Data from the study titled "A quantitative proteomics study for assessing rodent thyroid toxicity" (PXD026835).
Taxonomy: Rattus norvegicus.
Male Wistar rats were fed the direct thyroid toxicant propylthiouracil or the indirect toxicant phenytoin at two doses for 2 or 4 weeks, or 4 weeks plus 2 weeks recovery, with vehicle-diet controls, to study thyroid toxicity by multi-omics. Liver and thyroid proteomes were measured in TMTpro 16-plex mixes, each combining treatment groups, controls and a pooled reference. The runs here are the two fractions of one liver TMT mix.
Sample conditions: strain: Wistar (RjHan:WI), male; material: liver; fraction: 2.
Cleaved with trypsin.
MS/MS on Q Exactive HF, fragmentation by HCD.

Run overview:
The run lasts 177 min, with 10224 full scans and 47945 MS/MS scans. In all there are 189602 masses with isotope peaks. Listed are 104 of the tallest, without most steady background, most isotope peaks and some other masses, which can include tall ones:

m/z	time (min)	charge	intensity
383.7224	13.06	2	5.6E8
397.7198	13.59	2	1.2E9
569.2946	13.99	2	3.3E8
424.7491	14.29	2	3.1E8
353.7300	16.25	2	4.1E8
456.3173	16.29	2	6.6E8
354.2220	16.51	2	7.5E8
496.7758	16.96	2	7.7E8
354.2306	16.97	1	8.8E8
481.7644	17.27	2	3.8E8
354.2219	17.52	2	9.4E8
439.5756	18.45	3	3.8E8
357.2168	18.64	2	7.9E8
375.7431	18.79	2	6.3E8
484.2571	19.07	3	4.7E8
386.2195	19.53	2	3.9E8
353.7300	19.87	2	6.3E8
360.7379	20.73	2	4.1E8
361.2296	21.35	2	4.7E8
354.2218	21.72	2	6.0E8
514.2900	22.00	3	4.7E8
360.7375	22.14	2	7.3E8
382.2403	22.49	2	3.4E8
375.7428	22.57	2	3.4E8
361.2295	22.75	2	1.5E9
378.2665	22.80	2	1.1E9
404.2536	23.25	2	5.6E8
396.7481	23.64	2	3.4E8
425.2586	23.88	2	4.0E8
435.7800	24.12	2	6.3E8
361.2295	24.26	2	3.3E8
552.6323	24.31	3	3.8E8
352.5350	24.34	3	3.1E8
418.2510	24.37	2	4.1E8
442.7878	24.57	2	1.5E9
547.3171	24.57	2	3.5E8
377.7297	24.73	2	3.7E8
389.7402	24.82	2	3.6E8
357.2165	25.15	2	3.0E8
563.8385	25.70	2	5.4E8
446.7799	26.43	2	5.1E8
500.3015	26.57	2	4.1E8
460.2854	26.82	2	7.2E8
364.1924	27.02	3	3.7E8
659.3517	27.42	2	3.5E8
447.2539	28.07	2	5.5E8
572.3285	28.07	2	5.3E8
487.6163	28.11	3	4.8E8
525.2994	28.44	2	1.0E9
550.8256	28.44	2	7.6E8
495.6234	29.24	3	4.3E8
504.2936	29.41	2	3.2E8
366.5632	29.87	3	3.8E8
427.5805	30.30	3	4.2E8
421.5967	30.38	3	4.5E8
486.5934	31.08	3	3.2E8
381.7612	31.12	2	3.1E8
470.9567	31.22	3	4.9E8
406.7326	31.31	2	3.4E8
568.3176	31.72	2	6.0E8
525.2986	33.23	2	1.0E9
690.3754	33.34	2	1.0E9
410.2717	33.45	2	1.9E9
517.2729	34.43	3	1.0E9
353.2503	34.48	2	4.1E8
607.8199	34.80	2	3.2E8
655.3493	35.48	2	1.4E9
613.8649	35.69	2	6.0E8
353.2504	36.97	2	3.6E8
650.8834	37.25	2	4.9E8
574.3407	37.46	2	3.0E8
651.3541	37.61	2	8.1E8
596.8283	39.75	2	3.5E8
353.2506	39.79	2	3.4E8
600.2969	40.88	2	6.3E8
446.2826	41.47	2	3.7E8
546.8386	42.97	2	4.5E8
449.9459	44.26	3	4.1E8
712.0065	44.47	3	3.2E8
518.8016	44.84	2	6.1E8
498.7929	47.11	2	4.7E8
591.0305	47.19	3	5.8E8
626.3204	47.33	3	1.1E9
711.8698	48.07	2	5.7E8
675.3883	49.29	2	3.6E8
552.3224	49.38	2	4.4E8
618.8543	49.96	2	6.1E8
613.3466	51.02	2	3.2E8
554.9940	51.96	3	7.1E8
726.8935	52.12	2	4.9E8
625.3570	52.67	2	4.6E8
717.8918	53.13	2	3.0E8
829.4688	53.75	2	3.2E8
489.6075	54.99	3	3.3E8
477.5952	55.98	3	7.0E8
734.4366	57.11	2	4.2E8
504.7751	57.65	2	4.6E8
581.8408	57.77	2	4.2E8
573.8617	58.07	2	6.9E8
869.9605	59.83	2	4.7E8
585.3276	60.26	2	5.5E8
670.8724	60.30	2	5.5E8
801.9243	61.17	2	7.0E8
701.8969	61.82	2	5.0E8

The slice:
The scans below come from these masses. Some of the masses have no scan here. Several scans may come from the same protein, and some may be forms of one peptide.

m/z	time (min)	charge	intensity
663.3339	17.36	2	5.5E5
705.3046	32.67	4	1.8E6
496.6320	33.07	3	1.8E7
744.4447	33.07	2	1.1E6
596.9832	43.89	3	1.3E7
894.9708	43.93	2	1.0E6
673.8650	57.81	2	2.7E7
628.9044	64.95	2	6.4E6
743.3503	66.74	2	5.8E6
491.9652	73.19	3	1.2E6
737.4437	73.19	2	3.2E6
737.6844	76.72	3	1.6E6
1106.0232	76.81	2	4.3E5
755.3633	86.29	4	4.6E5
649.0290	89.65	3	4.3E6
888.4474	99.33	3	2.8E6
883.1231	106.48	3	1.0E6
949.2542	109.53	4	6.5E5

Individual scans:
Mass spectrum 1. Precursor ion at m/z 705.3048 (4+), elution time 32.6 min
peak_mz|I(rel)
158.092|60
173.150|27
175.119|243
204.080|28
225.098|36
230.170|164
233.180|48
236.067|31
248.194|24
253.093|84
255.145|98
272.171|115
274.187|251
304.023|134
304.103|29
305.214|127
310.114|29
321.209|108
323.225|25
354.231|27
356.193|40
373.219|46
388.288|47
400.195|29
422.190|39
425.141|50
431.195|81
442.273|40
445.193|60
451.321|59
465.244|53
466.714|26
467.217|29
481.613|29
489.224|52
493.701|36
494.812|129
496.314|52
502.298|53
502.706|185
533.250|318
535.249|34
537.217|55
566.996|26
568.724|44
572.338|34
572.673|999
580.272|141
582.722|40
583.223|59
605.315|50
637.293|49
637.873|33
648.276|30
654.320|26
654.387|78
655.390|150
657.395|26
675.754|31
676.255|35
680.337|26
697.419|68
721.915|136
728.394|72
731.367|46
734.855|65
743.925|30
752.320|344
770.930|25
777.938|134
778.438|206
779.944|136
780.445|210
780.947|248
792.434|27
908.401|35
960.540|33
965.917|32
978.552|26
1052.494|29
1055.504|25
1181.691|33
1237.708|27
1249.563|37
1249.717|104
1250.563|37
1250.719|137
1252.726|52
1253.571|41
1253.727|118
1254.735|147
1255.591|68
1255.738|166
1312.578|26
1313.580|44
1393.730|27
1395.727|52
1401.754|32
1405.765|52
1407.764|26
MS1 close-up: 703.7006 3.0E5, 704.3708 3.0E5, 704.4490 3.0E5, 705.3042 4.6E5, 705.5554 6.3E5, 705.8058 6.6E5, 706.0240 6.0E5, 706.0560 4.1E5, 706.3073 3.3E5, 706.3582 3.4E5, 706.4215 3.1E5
Marked peaks: 175.119 -> y1 +R, 272.171 -> y2 +P, 373.219 -> y3 +T, 533.250 -> y4 +C[+57.0215], 648.276 -> y5 +D, 605.315 -> y7^2+ +EK[+304.2071], 734.855 -> y10^2+ +GSD, 465.244 -> b1 +[+304.2071]-C[+57.0215], 580.272 -> b2 +D, 637.293 -> b3 +G, 752.320 -> b4 +D, 445.193 -> b5^2+ +H, 502.706 -> b6^2+ +D, 582.722 -> b7^2+ +C[+57.0215], 675.754 -> b9^2+ +AD, 158.092 -> y1-NH3, 255.145 -> y2-NH3, 356.193 -> y3-NH3, 654.320 -> y8-NH3^2+, 493.701 -> b6-H2O^2+, 310.114 -> int GDH, 425.141 -> int DGDH, 305.214 -> whole tag, 676.255 -> b9^2+ iso1
What it could be:
1) [+304.2071]-C[+57.0215]DGDHDC[+57.0215]ADGSDEK[+304.2071]DC[+57.0215]TPR (0.99)
Protein: Prolow-density lipoprotein receptor-related protein 1 (Lrp1, G3V928)

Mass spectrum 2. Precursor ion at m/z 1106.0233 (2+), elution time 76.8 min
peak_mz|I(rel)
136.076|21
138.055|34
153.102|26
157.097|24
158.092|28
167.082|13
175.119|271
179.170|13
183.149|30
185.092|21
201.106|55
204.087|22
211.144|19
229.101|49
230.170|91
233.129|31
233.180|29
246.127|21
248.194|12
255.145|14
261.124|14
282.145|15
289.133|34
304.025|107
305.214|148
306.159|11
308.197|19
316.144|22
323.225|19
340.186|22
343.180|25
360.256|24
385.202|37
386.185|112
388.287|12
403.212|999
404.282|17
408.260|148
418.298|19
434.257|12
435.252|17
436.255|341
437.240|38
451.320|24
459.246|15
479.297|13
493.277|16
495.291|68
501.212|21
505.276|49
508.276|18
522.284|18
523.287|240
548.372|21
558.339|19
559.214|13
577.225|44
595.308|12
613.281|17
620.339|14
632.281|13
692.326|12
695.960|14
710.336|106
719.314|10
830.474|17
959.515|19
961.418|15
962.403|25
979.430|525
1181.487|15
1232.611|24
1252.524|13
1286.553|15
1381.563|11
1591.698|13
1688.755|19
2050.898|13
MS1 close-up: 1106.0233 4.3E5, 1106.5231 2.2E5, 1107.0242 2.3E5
Marked peaks: 175.119 -> y1 +R, 306.159 -> y2 +M, 403.212 -> y3 +P, 632.281 -> y5 +ND, 719.314 -> y6 +S, 979.430 -> y8 +PY, 1181.487 -> y10 +SD, 1252.524 -> y11 +A, 1381.563 -> y12 +E, 1591.698 -> y14 +PL, 1688.755 -> y15 +P, 436.255 -> b1 +[+304.2071]-M, 523.287 -> b2 +S, 620.339 -> b3 +P, 830.474 -> b5 +PL, 959.515 -> b6 +E, 1232.611 -> b9 +ASD, 158.092 -> y1-NH3, 289.133 -> y2-NH3, 385.202 -> y3-H2O, 386.185 -> y3-NH3, 501.212 -> y4-NH3, 961.418 -> y8-H2O, 962.403 -> y8-NH3, 505.276 -> b2-H2O, 408.260 -> a1, 495.291 -> a2, 157.097 -> int SP-CO, 167.082 -> int SP-H2O, 183.149 -> int PL-CO, 185.092 -> int SP, 201.106 -> int PM-CO, 211.144 -> int PL, 229.101 -> int PM, 233.129 -> int PY-CO, 261.124 -> int PY, 282.145 -> int SPP, 308.197 -> int PPL, 340.186 -> int PLE, 437.240 -> int PPLE, 508.276 -> int PPLEA, 577.225 -> int PYSND, 595.308 -> int PPLEAS, 613.281 -> int PLEASD, 136.076 -> imm(Y), 305.214 -> whole tag
What it could be:
1) [+304.2071]-MSPPLEASDPYSNDPMR (0.99)
Protein: Sulfite oxidase, mitochondrial (Suox, Q07116)

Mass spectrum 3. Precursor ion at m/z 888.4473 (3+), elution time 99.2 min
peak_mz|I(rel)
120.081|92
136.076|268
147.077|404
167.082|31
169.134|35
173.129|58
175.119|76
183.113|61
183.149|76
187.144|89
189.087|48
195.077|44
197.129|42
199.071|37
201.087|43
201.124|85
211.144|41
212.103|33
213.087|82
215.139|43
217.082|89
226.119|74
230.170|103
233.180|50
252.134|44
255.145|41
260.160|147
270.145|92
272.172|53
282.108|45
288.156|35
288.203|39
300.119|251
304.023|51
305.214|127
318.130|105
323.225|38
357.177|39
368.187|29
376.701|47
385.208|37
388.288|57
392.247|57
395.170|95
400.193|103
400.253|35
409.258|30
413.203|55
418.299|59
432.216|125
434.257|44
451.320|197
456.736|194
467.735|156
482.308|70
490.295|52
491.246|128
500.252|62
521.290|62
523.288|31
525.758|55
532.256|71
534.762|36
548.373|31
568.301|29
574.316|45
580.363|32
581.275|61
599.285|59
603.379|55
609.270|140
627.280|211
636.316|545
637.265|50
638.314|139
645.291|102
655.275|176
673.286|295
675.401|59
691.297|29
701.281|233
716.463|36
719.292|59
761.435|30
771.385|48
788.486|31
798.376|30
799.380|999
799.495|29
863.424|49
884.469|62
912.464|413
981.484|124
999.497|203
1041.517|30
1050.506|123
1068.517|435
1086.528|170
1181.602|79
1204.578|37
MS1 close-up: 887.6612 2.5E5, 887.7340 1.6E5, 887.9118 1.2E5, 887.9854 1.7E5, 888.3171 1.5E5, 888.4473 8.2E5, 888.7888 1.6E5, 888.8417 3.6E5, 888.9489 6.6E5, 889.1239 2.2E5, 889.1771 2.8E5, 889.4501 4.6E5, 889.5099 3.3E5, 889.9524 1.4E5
Marked peaks: 175.119 -> y1 +R, 272.172 -> y2 +P, 482.308 -> y4 +PL, 912.464 -> y8, 456.736 -> y8^2+, 1041.517 -> y9 +E, 1204.578 -> y10 +Y, 523.288 -> b2 +[+304.2071]-AM[+15.9949], 638.314 -> b3 +D, 863.424 -> b5 +PQ, 255.145 -> y2-NH3, 574.316 -> b3-CH4SO, 136.076 -> imm(Y), 305.214 -> whole tag
What it could be:
1) [+304.2071]-AM[+15.9949]DPQAEVLLAYEMNGQPLPR (0.65)
Protein: Sulfite oxidase, mitochondrial (Suox, Q07116), if the peptide is right

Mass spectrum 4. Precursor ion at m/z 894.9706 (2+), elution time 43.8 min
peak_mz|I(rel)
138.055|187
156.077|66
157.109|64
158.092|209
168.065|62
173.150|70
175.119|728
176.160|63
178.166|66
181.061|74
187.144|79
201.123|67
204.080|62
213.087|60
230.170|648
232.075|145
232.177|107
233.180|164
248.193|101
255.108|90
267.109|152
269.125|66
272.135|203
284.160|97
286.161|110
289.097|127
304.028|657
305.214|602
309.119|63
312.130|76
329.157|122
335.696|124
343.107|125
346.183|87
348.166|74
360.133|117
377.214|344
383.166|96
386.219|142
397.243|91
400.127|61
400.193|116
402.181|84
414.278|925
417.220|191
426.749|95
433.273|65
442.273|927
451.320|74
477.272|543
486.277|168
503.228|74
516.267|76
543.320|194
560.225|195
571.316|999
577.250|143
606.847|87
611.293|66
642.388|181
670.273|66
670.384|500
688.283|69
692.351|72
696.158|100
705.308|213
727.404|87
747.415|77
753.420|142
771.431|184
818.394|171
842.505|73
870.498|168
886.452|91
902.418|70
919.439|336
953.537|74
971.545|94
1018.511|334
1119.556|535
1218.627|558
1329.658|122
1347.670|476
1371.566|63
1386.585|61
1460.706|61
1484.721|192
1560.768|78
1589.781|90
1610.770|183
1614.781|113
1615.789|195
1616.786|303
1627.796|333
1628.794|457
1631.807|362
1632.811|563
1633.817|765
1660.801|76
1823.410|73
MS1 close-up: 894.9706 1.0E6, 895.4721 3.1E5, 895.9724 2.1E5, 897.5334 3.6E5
Marked peaks: 175.119 -> y1 +R, 346.183 -> y3 +GN, 417.220 -> y4 +A, 577.250 -> y5 +C[+57.0215], 705.308 -> y6 +Q, 818.394 -> y7 +L, 919.439 -> y8 +T, 1018.511 -> y9 +V, 1119.556 -> y10 +T, 1218.627 -> y11 +V, 1347.670 -> y12 +E, 442.273 -> b1 +[+304.2071]-H, 571.316 -> b2 +E, 670.384 -> b3 +V, 771.431 -> b4 +T, 870.498 -> b5 +V, 971.545 -> b6 +T, 486.277 -> b6^2+, 606.847 -> b8^2+ +LQ, 157.109 -> y1-H2O, 158.092 -> y1-NH3, 272.135 -> y2-NH3, 329.157 -> y3-NH3, 400.193 -> y4-NH3, 560.225 -> y5-NH3, 688.283 -> y6-NH3, 902.418 -> y8-NH3, 1329.658 -> y12-H2O, 753.420 -> b4-H2O, 953.537 -> b6-H2O, 477.272 -> b6-H2O^2+, 414.278 -> a1, 543.320 -> a2, 642.388 -> a3, 842.505 -> a5, 886.452 -> parent-NH3^2+, 201.123 -> int VT, 204.080 -> int C[+57.0215]A-CO, 232.075 -> int C[+57.0215]A, 289.097 -> int QC[+57.0215], 360.133 -> int QC[+57.0215]A, 402.181 -> int LQC[+57.0215], 503.228 -> int TLQC[+57.0215], 305.214 -> whole tag
What it could be:
1) [+304.2071]-HEVTVTLQC[+57.0215]AGNR (0.99)
Protein: Sulfite oxidase, mitochondrial (Suox, Q07116)

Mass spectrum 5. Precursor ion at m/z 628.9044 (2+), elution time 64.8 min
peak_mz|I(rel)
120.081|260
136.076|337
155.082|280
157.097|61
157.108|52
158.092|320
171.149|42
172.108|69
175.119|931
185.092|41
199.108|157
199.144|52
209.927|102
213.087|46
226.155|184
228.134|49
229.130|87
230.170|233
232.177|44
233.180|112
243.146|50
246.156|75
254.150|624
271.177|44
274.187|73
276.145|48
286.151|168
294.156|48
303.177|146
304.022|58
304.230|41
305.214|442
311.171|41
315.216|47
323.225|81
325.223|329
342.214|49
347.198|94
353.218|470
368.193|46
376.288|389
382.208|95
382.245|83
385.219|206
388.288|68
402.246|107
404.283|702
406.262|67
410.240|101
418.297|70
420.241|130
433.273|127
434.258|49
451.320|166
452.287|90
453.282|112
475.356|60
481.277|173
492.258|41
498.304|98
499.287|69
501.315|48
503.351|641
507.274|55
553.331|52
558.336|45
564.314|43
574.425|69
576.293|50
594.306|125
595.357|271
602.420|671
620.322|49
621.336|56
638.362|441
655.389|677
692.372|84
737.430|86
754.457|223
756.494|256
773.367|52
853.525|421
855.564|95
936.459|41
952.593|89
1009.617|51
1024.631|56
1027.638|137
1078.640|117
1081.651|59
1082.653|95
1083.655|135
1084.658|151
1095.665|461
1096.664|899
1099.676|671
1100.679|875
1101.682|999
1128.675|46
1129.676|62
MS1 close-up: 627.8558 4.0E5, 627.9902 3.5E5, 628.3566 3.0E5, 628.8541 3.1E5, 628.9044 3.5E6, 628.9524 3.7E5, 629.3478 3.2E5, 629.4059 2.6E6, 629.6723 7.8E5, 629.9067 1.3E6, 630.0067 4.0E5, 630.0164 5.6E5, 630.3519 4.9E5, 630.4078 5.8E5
Marked peaks: 175.119 -> y1 +R, 246.156 -> y2 +A, 303.177 -> y3 +G, 402.246 -> y4 +V, 501.315 -> y5 +V, 558.336 -> y6 +G, 655.389 -> y7 +P, 754.457 -> y8 +V, 853.525 -> y9 +V, 404.283 -> b1 +[+304.2071]-V, 503.351 -> b2 +V, 602.420 -> b3 +V, 756.494 -> b5 +PG, 855.564 -> b6 +V, 157.108 -> y1-H2O, 158.092 -> y1-NH3, 229.130 -> y2-NH3, 286.151 -> y3-NH3, 385.219 -> y4-NH3, 638.362 -> y7-NH3, 737.430 -> y8-NH3, 376.288 -> a1, 475.356 -> a2, 574.425 -> a3, 228.134 -> int VGA, 254.150 -> int VPG, 353.218 -> int VVPG, 410.240 -> int PGVVG, 481.277 -> int PGVVGA, 305.214 -> whole tag
What it could be:
1) [+304.2071]-VVVPGVVGAR (0.99)
Protein: Sulfite oxidase, mitochondrial (Suox, Q07116)

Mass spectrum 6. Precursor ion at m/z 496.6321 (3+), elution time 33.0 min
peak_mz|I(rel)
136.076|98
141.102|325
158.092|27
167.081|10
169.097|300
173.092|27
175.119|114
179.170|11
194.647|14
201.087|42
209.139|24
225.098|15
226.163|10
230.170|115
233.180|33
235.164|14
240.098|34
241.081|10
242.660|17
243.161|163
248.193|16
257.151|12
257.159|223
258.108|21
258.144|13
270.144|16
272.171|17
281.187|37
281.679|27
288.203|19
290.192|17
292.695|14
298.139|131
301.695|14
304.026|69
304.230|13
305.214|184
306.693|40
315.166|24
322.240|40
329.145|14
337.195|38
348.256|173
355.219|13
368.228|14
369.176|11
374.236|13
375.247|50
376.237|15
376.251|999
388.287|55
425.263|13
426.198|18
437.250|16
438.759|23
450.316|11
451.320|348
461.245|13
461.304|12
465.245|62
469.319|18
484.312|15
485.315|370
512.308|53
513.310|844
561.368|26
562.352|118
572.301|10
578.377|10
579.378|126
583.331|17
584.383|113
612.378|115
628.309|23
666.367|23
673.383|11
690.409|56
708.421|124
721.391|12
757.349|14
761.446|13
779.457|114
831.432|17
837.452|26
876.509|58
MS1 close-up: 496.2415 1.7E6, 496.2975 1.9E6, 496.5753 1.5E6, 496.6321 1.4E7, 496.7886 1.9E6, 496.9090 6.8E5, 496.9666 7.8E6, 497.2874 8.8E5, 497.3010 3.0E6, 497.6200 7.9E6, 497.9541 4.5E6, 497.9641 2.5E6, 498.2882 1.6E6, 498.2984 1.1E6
Marked peaks: 451.320 -> y1 +K[+304.2071], 226.163 -> y1^2+, 579.378 -> y2 +Q, 290.192 -> y2^2+, 708.421 -> y3 +E, 779.457 -> y4 +A, 876.509 -> y5 +P, 438.759 -> y5^2+, 376.251 -> b1 +[+304.2071]-A, 513.310 -> b2 +H, 257.159 -> b2^2+, 612.378 -> b3 +V, 306.693 -> b3^2+, 355.219 -> b4^2+ +P, 561.368 -> y2-H2O, 562.352 -> y2-NH3, 281.679 -> y2-NH3^2+, 690.409 -> y3-H2O, 761.446 -> y4-H2O, 348.256 -> a1, 485.315 -> a2, 584.383 -> a3, 141.102 -> int PA-CO, 169.097 -> int PA, 173.092 -> int AE-CO, 201.087 -> int AE, 240.098 -> int EQ-H2O, 258.108 -> int EQ, 298.139 -> int PAE, 329.145 -> int AEQ, 426.198 -> int PAEQ, 305.214 -> whole tag
What it could be:
1) [+304.2071]-AHVPAEQK[+304.2071] (0.99)
Protein: Sulfite oxidase, mitochondrial (Suox, Q07116)

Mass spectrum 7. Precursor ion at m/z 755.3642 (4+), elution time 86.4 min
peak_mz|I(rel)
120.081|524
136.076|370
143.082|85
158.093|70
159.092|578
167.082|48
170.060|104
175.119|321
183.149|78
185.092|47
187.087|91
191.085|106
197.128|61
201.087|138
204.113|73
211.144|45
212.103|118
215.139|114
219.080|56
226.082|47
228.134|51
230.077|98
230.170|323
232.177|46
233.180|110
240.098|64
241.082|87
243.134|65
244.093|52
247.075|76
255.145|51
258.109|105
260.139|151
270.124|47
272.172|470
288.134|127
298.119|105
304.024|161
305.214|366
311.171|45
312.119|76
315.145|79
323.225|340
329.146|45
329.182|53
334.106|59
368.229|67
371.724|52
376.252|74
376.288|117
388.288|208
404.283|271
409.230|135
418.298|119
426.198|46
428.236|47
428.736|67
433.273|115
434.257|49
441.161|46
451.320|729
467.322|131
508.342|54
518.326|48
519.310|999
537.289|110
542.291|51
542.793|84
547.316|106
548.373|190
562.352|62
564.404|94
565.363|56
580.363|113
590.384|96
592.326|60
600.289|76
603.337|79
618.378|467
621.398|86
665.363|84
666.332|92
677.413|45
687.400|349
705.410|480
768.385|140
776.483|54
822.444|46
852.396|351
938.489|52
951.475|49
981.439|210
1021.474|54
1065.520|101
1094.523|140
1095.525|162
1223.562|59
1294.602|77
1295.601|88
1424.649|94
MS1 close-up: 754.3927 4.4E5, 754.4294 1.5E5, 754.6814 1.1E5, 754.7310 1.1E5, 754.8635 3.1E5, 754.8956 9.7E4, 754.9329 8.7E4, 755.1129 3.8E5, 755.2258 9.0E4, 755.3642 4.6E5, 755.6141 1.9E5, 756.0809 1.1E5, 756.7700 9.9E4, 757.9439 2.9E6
Marked peaks: 175.119 -> y1 +R, 272.172 -> y2 +P, 409.230 -> y3 +H, 537.289 -> y4 +Q, 666.332 -> y5 +E, 852.396 -> y7 +GE, 981.439 -> y8 +E, 1094.523 -> y9 +L, 1223.562 -> y10 +E, 1294.602 -> y11 +A, 404.283 -> b1 +[+304.2071]-V, 519.310 -> b2 +D, 618.378 -> b3 +V, 705.410 -> b4 +S, 951.475 -> b6 +MD, 1065.520 -> b8 +GG, 158.093 -> y1-NH3, 255.145 -> y2-NH3, 687.400 -> b4-H2O, 376.288 -> a1, 590.384 -> a3, 677.413 -> a4, 228.134 -> int GGL, 230.077 -> int DGG, 329.146 -> int QEA, 329.182 -> int GGLT, 334.106 -> int SMD, 159.092 -> imm(W), 305.214 -> whole tag, 1095.525 -> y9 iso1, 1295.601 -> y11 iso1
What it could be:
1) [+304.2071]-VDVSMDGGLTWQEAELEGEEQHPR at M+2 (0.99)
Protein: Sulfite oxidase, mitochondrial (Suox, Q07116)

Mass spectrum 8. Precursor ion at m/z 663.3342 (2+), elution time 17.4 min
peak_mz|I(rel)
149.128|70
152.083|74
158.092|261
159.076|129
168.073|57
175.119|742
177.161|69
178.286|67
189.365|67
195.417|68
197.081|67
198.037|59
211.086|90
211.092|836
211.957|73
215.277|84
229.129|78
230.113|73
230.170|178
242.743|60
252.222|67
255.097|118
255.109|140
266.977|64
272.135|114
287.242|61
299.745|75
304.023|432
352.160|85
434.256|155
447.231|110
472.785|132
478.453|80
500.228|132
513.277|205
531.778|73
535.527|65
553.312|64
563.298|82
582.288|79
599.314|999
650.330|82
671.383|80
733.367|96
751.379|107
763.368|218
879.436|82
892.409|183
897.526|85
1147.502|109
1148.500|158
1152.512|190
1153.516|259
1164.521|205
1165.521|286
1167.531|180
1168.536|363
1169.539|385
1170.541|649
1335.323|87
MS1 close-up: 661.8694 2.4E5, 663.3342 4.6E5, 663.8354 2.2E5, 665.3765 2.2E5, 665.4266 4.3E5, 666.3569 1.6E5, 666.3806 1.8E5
Marked peaks: 175.119 -> y1 +R, 447.231 -> y4 +SAN, 763.368 -> y7 +STQ, 892.409 -> y8 +E, 434.256 -> b1 +[+304.2071]-E, 563.298 -> b2 +E, 650.330 -> b3 +S, 751.379 -> b4 +T, 879.436 -> b5 +Q, 158.092 -> y1-NH3, 272.135 -> y2-NH3, 733.367 -> b4-H2O
What it could be:
1) [+304.2071]-EESTQSANR (0.99)
Protein: Peroxisome biogenesis factor 2 (Pex2, P24392)

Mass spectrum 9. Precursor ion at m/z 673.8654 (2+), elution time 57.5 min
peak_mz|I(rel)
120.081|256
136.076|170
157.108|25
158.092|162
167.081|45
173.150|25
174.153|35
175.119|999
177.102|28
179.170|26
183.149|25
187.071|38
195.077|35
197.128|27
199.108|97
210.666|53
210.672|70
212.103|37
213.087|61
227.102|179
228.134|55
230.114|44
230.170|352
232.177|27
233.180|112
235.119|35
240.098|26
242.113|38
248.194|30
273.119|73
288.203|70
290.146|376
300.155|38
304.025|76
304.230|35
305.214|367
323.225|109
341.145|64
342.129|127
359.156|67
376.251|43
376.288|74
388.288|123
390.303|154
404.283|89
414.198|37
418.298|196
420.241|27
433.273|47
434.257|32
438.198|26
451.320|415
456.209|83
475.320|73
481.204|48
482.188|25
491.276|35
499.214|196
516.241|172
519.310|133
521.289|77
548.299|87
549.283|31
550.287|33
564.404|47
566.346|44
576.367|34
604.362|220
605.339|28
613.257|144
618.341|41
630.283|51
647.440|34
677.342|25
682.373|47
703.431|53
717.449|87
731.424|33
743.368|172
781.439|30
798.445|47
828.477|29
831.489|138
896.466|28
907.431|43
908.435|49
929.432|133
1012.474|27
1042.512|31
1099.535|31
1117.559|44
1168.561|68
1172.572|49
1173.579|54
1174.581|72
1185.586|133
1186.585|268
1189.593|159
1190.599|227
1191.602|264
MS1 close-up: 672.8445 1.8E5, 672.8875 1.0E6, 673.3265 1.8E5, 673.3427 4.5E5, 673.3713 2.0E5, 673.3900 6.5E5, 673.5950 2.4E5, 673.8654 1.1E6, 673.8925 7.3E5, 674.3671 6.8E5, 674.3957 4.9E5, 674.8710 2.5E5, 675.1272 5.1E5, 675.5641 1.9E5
Marked peaks: 175.119 -> y1 +R, 290.146 -> y2 +D, 516.241 -> y4 +PE, 630.283 -> y5 +N, 743.368 -> y6 +L, 929.432 -> y8 +GE, 418.298 -> b1 +[+304.2071]-I, 475.320 -> b2 +G, 604.362 -> b3 +E, 717.449 -> b4 +L, 831.489 -> b5 +N, 157.108 -> y1-H2O, 158.092 -> y1-NH3, 273.119 -> y2-NH3, 499.214 -> y4-NH3, 613.257 -> y5-NH3, 390.303 -> a1, 576.367 -> a3, 300.155 -> int GEL, 341.145 -> int NPE, 342.129 -> int PED, 414.198 -> int GELN, 305.214 -> whole tag
What it could be:
1) [+304.2071]-IGELNPEDR (0.99)
Protein: Sulfite oxidase, mitochondrial (Suox, Q07116)

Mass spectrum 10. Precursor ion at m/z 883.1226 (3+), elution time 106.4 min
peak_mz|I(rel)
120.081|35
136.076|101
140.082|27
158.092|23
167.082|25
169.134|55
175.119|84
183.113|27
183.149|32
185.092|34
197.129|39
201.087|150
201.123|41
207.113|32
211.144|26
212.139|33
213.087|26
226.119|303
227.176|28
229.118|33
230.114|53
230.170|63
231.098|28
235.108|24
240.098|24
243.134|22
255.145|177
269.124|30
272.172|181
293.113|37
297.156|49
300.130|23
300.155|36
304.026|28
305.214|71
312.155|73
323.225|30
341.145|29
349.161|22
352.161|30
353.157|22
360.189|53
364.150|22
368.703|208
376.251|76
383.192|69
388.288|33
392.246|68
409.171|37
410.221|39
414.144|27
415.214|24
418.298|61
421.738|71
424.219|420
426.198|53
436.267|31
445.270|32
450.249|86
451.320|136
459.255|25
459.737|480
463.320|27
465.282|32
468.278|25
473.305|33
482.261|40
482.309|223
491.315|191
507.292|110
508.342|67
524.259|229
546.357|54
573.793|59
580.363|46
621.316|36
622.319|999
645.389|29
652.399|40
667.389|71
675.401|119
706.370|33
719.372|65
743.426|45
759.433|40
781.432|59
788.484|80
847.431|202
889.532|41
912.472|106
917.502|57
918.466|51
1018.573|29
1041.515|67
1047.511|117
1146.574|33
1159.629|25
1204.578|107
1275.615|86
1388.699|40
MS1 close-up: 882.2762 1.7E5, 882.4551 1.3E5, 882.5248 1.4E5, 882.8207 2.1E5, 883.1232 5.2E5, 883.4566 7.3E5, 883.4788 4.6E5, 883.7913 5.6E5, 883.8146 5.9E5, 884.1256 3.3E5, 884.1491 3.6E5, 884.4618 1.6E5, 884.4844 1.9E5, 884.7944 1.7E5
Marked peaks: 175.119 -> y1 +R, 272.172 -> y2 +P, 482.309 -> y4 +PL, 667.389 -> y6 +GQ, 781.432 -> y7 +N, 912.472 -> y8 +M, 1041.515 -> y9 +E, 1204.578 -> y10 +Y, 1275.615 -> y11 +A, 1388.699 -> y12 +L, 376.251 -> b1 +[+304.2071]-A, 507.292 -> b2 +M, 622.319 -> b3 +D, 719.372 -> b4 +P, 847.431 -> b5 +Q, 918.466 -> b6 +A, 1047.511 -> b7 +E, 1146.574 -> b8 +V, 158.092 -> y1-NH3, 255.145 -> y2-NH3, 465.282 -> y4-NH3, 297.156 -> int PQA, 300.130 -> int NGQ, 300.155 -> int AEV, 341.145 -> int DPQ, 364.150 -> int AYE, 426.198 -> int PQAE, 136.076 -> imm(Y), 305.214 -> whole tag
What it could be:
1) [+304.2071]-AMDPQAEVLLAYEMNGQPLPR (0.99)
Protein: Sulfite oxidase, mitochondrial (Suox, Q07116)

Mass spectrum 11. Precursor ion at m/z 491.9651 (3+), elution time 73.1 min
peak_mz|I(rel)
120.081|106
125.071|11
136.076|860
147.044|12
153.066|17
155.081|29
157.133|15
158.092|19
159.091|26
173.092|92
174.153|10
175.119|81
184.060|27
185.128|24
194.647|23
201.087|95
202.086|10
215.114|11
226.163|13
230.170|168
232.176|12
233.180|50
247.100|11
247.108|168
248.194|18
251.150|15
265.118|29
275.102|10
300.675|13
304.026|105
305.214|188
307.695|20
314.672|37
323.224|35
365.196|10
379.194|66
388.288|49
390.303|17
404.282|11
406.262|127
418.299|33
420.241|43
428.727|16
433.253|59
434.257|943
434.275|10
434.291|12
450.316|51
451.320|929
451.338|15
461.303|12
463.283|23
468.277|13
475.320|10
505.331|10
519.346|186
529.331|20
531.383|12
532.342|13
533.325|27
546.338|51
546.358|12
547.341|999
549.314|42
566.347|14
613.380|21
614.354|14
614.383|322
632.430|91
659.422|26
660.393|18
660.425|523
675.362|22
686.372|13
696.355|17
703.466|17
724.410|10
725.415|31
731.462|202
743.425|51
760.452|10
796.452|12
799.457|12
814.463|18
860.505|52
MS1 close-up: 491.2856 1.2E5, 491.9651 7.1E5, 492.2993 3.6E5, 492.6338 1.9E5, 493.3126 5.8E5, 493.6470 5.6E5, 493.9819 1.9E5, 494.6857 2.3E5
Marked peaks: 451.320 -> y1 +K[+304.2071], 226.163 -> y1^2+, 614.383 -> y2 +Y, 307.695 -> y2^2+, 743.425 -> y3 +E, 814.463 -> y4 +A, 434.257 -> b1 +[+304.2071]-E, 547.341 -> b2 +L, 660.425 -> b3 +L, 731.462 -> b4 +A, 860.505 -> b5 +E, 434.291 -> y1-NH3, 725.415 -> y3-H2O, 796.452 -> y4-H2O, 529.331 -> b2-H2O, 406.262 -> a1, 519.346 -> a2, 632.430 -> a3, 703.466 -> a4, 157.133 -> int LA-CO, 173.092 -> int AE-CO, 185.128 -> int LA, 201.087 -> int AE, 136.076 -> imm(Y), 305.214 -> whole tag
What it could be:
1) [+304.2071]-ELLAEYK[+304.2071] (0.99)
Protein: Sulfite oxidase, mitochondrial (Suox, Q07116)

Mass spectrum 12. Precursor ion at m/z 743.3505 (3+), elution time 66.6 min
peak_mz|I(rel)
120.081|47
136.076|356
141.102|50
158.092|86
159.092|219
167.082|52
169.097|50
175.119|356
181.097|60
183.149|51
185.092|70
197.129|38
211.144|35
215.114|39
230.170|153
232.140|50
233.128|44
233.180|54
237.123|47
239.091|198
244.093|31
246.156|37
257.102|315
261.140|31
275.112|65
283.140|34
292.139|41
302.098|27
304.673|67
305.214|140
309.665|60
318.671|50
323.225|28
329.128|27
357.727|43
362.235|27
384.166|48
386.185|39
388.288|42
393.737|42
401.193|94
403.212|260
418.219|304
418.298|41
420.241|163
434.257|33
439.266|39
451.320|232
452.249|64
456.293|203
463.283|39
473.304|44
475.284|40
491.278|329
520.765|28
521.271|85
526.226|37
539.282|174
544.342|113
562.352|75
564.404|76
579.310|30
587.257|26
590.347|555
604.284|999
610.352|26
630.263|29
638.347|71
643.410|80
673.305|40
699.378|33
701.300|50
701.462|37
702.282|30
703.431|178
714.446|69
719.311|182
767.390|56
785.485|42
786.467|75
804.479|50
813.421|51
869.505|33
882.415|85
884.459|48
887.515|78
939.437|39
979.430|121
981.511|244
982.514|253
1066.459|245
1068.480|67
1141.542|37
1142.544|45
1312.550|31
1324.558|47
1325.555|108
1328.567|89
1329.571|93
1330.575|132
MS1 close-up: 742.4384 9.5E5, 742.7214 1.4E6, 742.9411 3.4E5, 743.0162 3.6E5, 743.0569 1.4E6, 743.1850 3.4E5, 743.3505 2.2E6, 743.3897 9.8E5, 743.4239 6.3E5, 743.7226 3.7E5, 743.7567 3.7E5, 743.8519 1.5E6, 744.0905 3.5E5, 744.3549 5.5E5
Marked peaks: 175.119 -> y1 +R, 403.212 -> y3 +PM, 719.311 -> y6 +SND, 979.430 -> y8 +PY, 452.249 -> b1 +[+304.2071]-M[+15.9949], 539.282 -> b2 +S, 158.092 -> y1-NH3, 386.185 -> y3-NH3, 701.300 -> y6-H2O, 702.282 -> y6-NH3, 475.284 -> b2-CH4SO, 521.271 -> b2-H2O, 136.076 -> imm(Y), 305.214 -> whole tag
What it could be:
1) [+304.2071]-M[+15.9949]SPPLEASDPYSNDPMR at M+1 (0.75)
Protein: Sulfite oxidase, mitochondrial (Suox, Q07116), if the peptide is right

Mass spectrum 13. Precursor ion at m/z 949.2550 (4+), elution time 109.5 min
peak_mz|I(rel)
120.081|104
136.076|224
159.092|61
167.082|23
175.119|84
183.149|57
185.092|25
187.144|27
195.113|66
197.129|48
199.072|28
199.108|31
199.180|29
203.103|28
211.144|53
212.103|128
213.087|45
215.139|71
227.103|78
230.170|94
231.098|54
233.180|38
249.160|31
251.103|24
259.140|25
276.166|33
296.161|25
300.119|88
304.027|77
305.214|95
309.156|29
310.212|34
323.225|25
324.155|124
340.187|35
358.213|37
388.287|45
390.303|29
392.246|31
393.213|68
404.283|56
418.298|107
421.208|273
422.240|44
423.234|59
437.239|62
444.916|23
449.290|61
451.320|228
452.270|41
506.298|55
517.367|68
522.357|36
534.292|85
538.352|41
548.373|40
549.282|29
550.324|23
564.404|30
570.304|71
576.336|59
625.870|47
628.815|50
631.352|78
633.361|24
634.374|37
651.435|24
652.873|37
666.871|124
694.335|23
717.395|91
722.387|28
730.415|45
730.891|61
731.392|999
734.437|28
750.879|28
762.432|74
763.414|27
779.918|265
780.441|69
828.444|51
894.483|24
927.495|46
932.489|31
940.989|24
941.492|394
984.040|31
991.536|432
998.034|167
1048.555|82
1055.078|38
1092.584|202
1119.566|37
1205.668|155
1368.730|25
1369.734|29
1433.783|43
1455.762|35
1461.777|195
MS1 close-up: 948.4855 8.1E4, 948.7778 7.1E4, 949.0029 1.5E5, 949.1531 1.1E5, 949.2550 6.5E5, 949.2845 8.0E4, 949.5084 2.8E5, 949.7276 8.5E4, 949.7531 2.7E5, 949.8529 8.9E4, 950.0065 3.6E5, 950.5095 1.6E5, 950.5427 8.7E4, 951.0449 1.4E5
Marked peaks: 175.119 -> y1 +R, 276.166 -> y2 +T, 423.234 -> y3 +F, 570.304 -> y4 +F, 780.441 -> y6 +PI, 894.483 -> y7 +N, 991.536 -> y8 +P, 1092.584 -> y9 +T, 1205.668 -> y10 +I, 1368.730 -> y11 +Y, 1455.762 -> y12 +S, 418.298 -> b1 +[+304.2071]-I, 452.270 -> b5^2+, 631.352 -> b8^2+ +PFN, 666.871 -> b9^2+ +A, 1461.777 -> b10 +E, 731.392 -> b10^2+, 779.918 -> b11^2+ +P, 828.444 -> b12^2+ +P, 941.492 -> b14^2+ +PE, 998.034 -> b15^2+ +L, 259.140 -> y2-NH3, 762.432 -> y6-H2O, 763.414 -> y6-NH3, 722.387 -> b10-H2O^2+, 932.489 -> b14-H2O^2+, 390.303 -> a1, 1433.783 -> a10, 183.149 -> int PI-CO, 187.144 -> int LT-CO, 195.113 -> int PP, 197.129 -> int LT-H2O, 199.108 -> int TP, 203.103 -> int TE-CO, 211.144 -> int PI, 212.103 -> int PN, 213.087 -> int TE-H2O, 215.139 -> int LT, 227.103 -> int EP, 231.098 -> int TE, 251.103 -> int SY, 309.156 -> int PNP, 324.155 -> int EPP, 340.187 -> int PEL, 358.213 -> int PIF, 421.208 -> int EPPP, 422.240 -> int PNPI, 437.239 -> int PPEL, 534.292 -> int PPPEL, 550.324 -> int PPELL, 120.081 -> imm(F), 136.076 -> imm(Y), 305.214 -> whole tag, 1369.734 -> y11 iso1
What it could be:
1) [+304.2071]-INSQRPFNAEPPPELLTESYITPNPIFFTR at M+1 (0.99)
Protein: Sulfite oxidase, mitochondrial (Suox, Q07116)

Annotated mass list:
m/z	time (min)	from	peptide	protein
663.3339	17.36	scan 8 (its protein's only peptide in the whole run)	[+304.2071]-EESTQSANR	Pex2 (rests on one peptide)
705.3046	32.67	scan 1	[+304.2071]-C[+57.0215]DGDHDC[+57.0215]ADGSDEK[+304.2071]DC[+57.0215]TPR	Lrp1
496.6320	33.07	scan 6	[+304.2071]-AHVPAEQK[+304.2071]	Suox
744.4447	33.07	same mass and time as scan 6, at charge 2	[+304.2071]-AHVPAEQK[+304.2071]	Suox
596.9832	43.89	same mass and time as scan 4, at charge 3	[+304.2071]-HEVTVTLQC[+57.0215]AGNR	Suox
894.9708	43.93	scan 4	[+304.2071]-HEVTVTLQC[+57.0215]AGNR	Suox
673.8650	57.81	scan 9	[+304.2071]-IGELNPEDR	Suox
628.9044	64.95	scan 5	[+304.2071]-VVVPGVVGAR	Suox
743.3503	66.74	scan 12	[+304.2071]-M[+15.9949]SPPLEASDPYSNDPMR at M+1 (uncertain)	Suox, if the peptide is right
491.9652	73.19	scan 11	[+304.2071]-ELLAEYK[+304.2071]	Suox
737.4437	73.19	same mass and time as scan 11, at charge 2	[+304.2071]-ELLAEYK[+304.2071]	Suox
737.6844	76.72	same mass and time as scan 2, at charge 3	[+304.2071]-MSPPLEASDPYSNDPMR	Suox
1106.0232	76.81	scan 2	[+304.2071]-MSPPLEASDPYSNDPMR	Suox
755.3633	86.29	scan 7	[+304.2071]-VDVSMDGGLTWQEAELEGEEQHPR at M+2	Suox
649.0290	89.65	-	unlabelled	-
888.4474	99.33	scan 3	[+304.2071]-AM[+15.9949]DPQAEVLLAYEMNGQPLPR (uncertain)	Suox, if the peptide is right
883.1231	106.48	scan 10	[+304.2071]-AMDPQAEVLLAYEMNGQPLPR	Suox
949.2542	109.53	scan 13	[+304.2071]-INSQRPFNAEPPPELLTESYITPNPIFFTR at M+1	Suox

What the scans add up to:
- Scans 2, 4, 5, 6, 7, 9, 10, 11 and 13: 9 peptides of Sulfite oxidase, mitochondrial (Suox, Q07116). These scans cover residues 151-183, 189-218, 257-269, 340-360, 368-377, 461-484 and 496-503 of its 546 residues. Scans 3 and 12 may belong here too.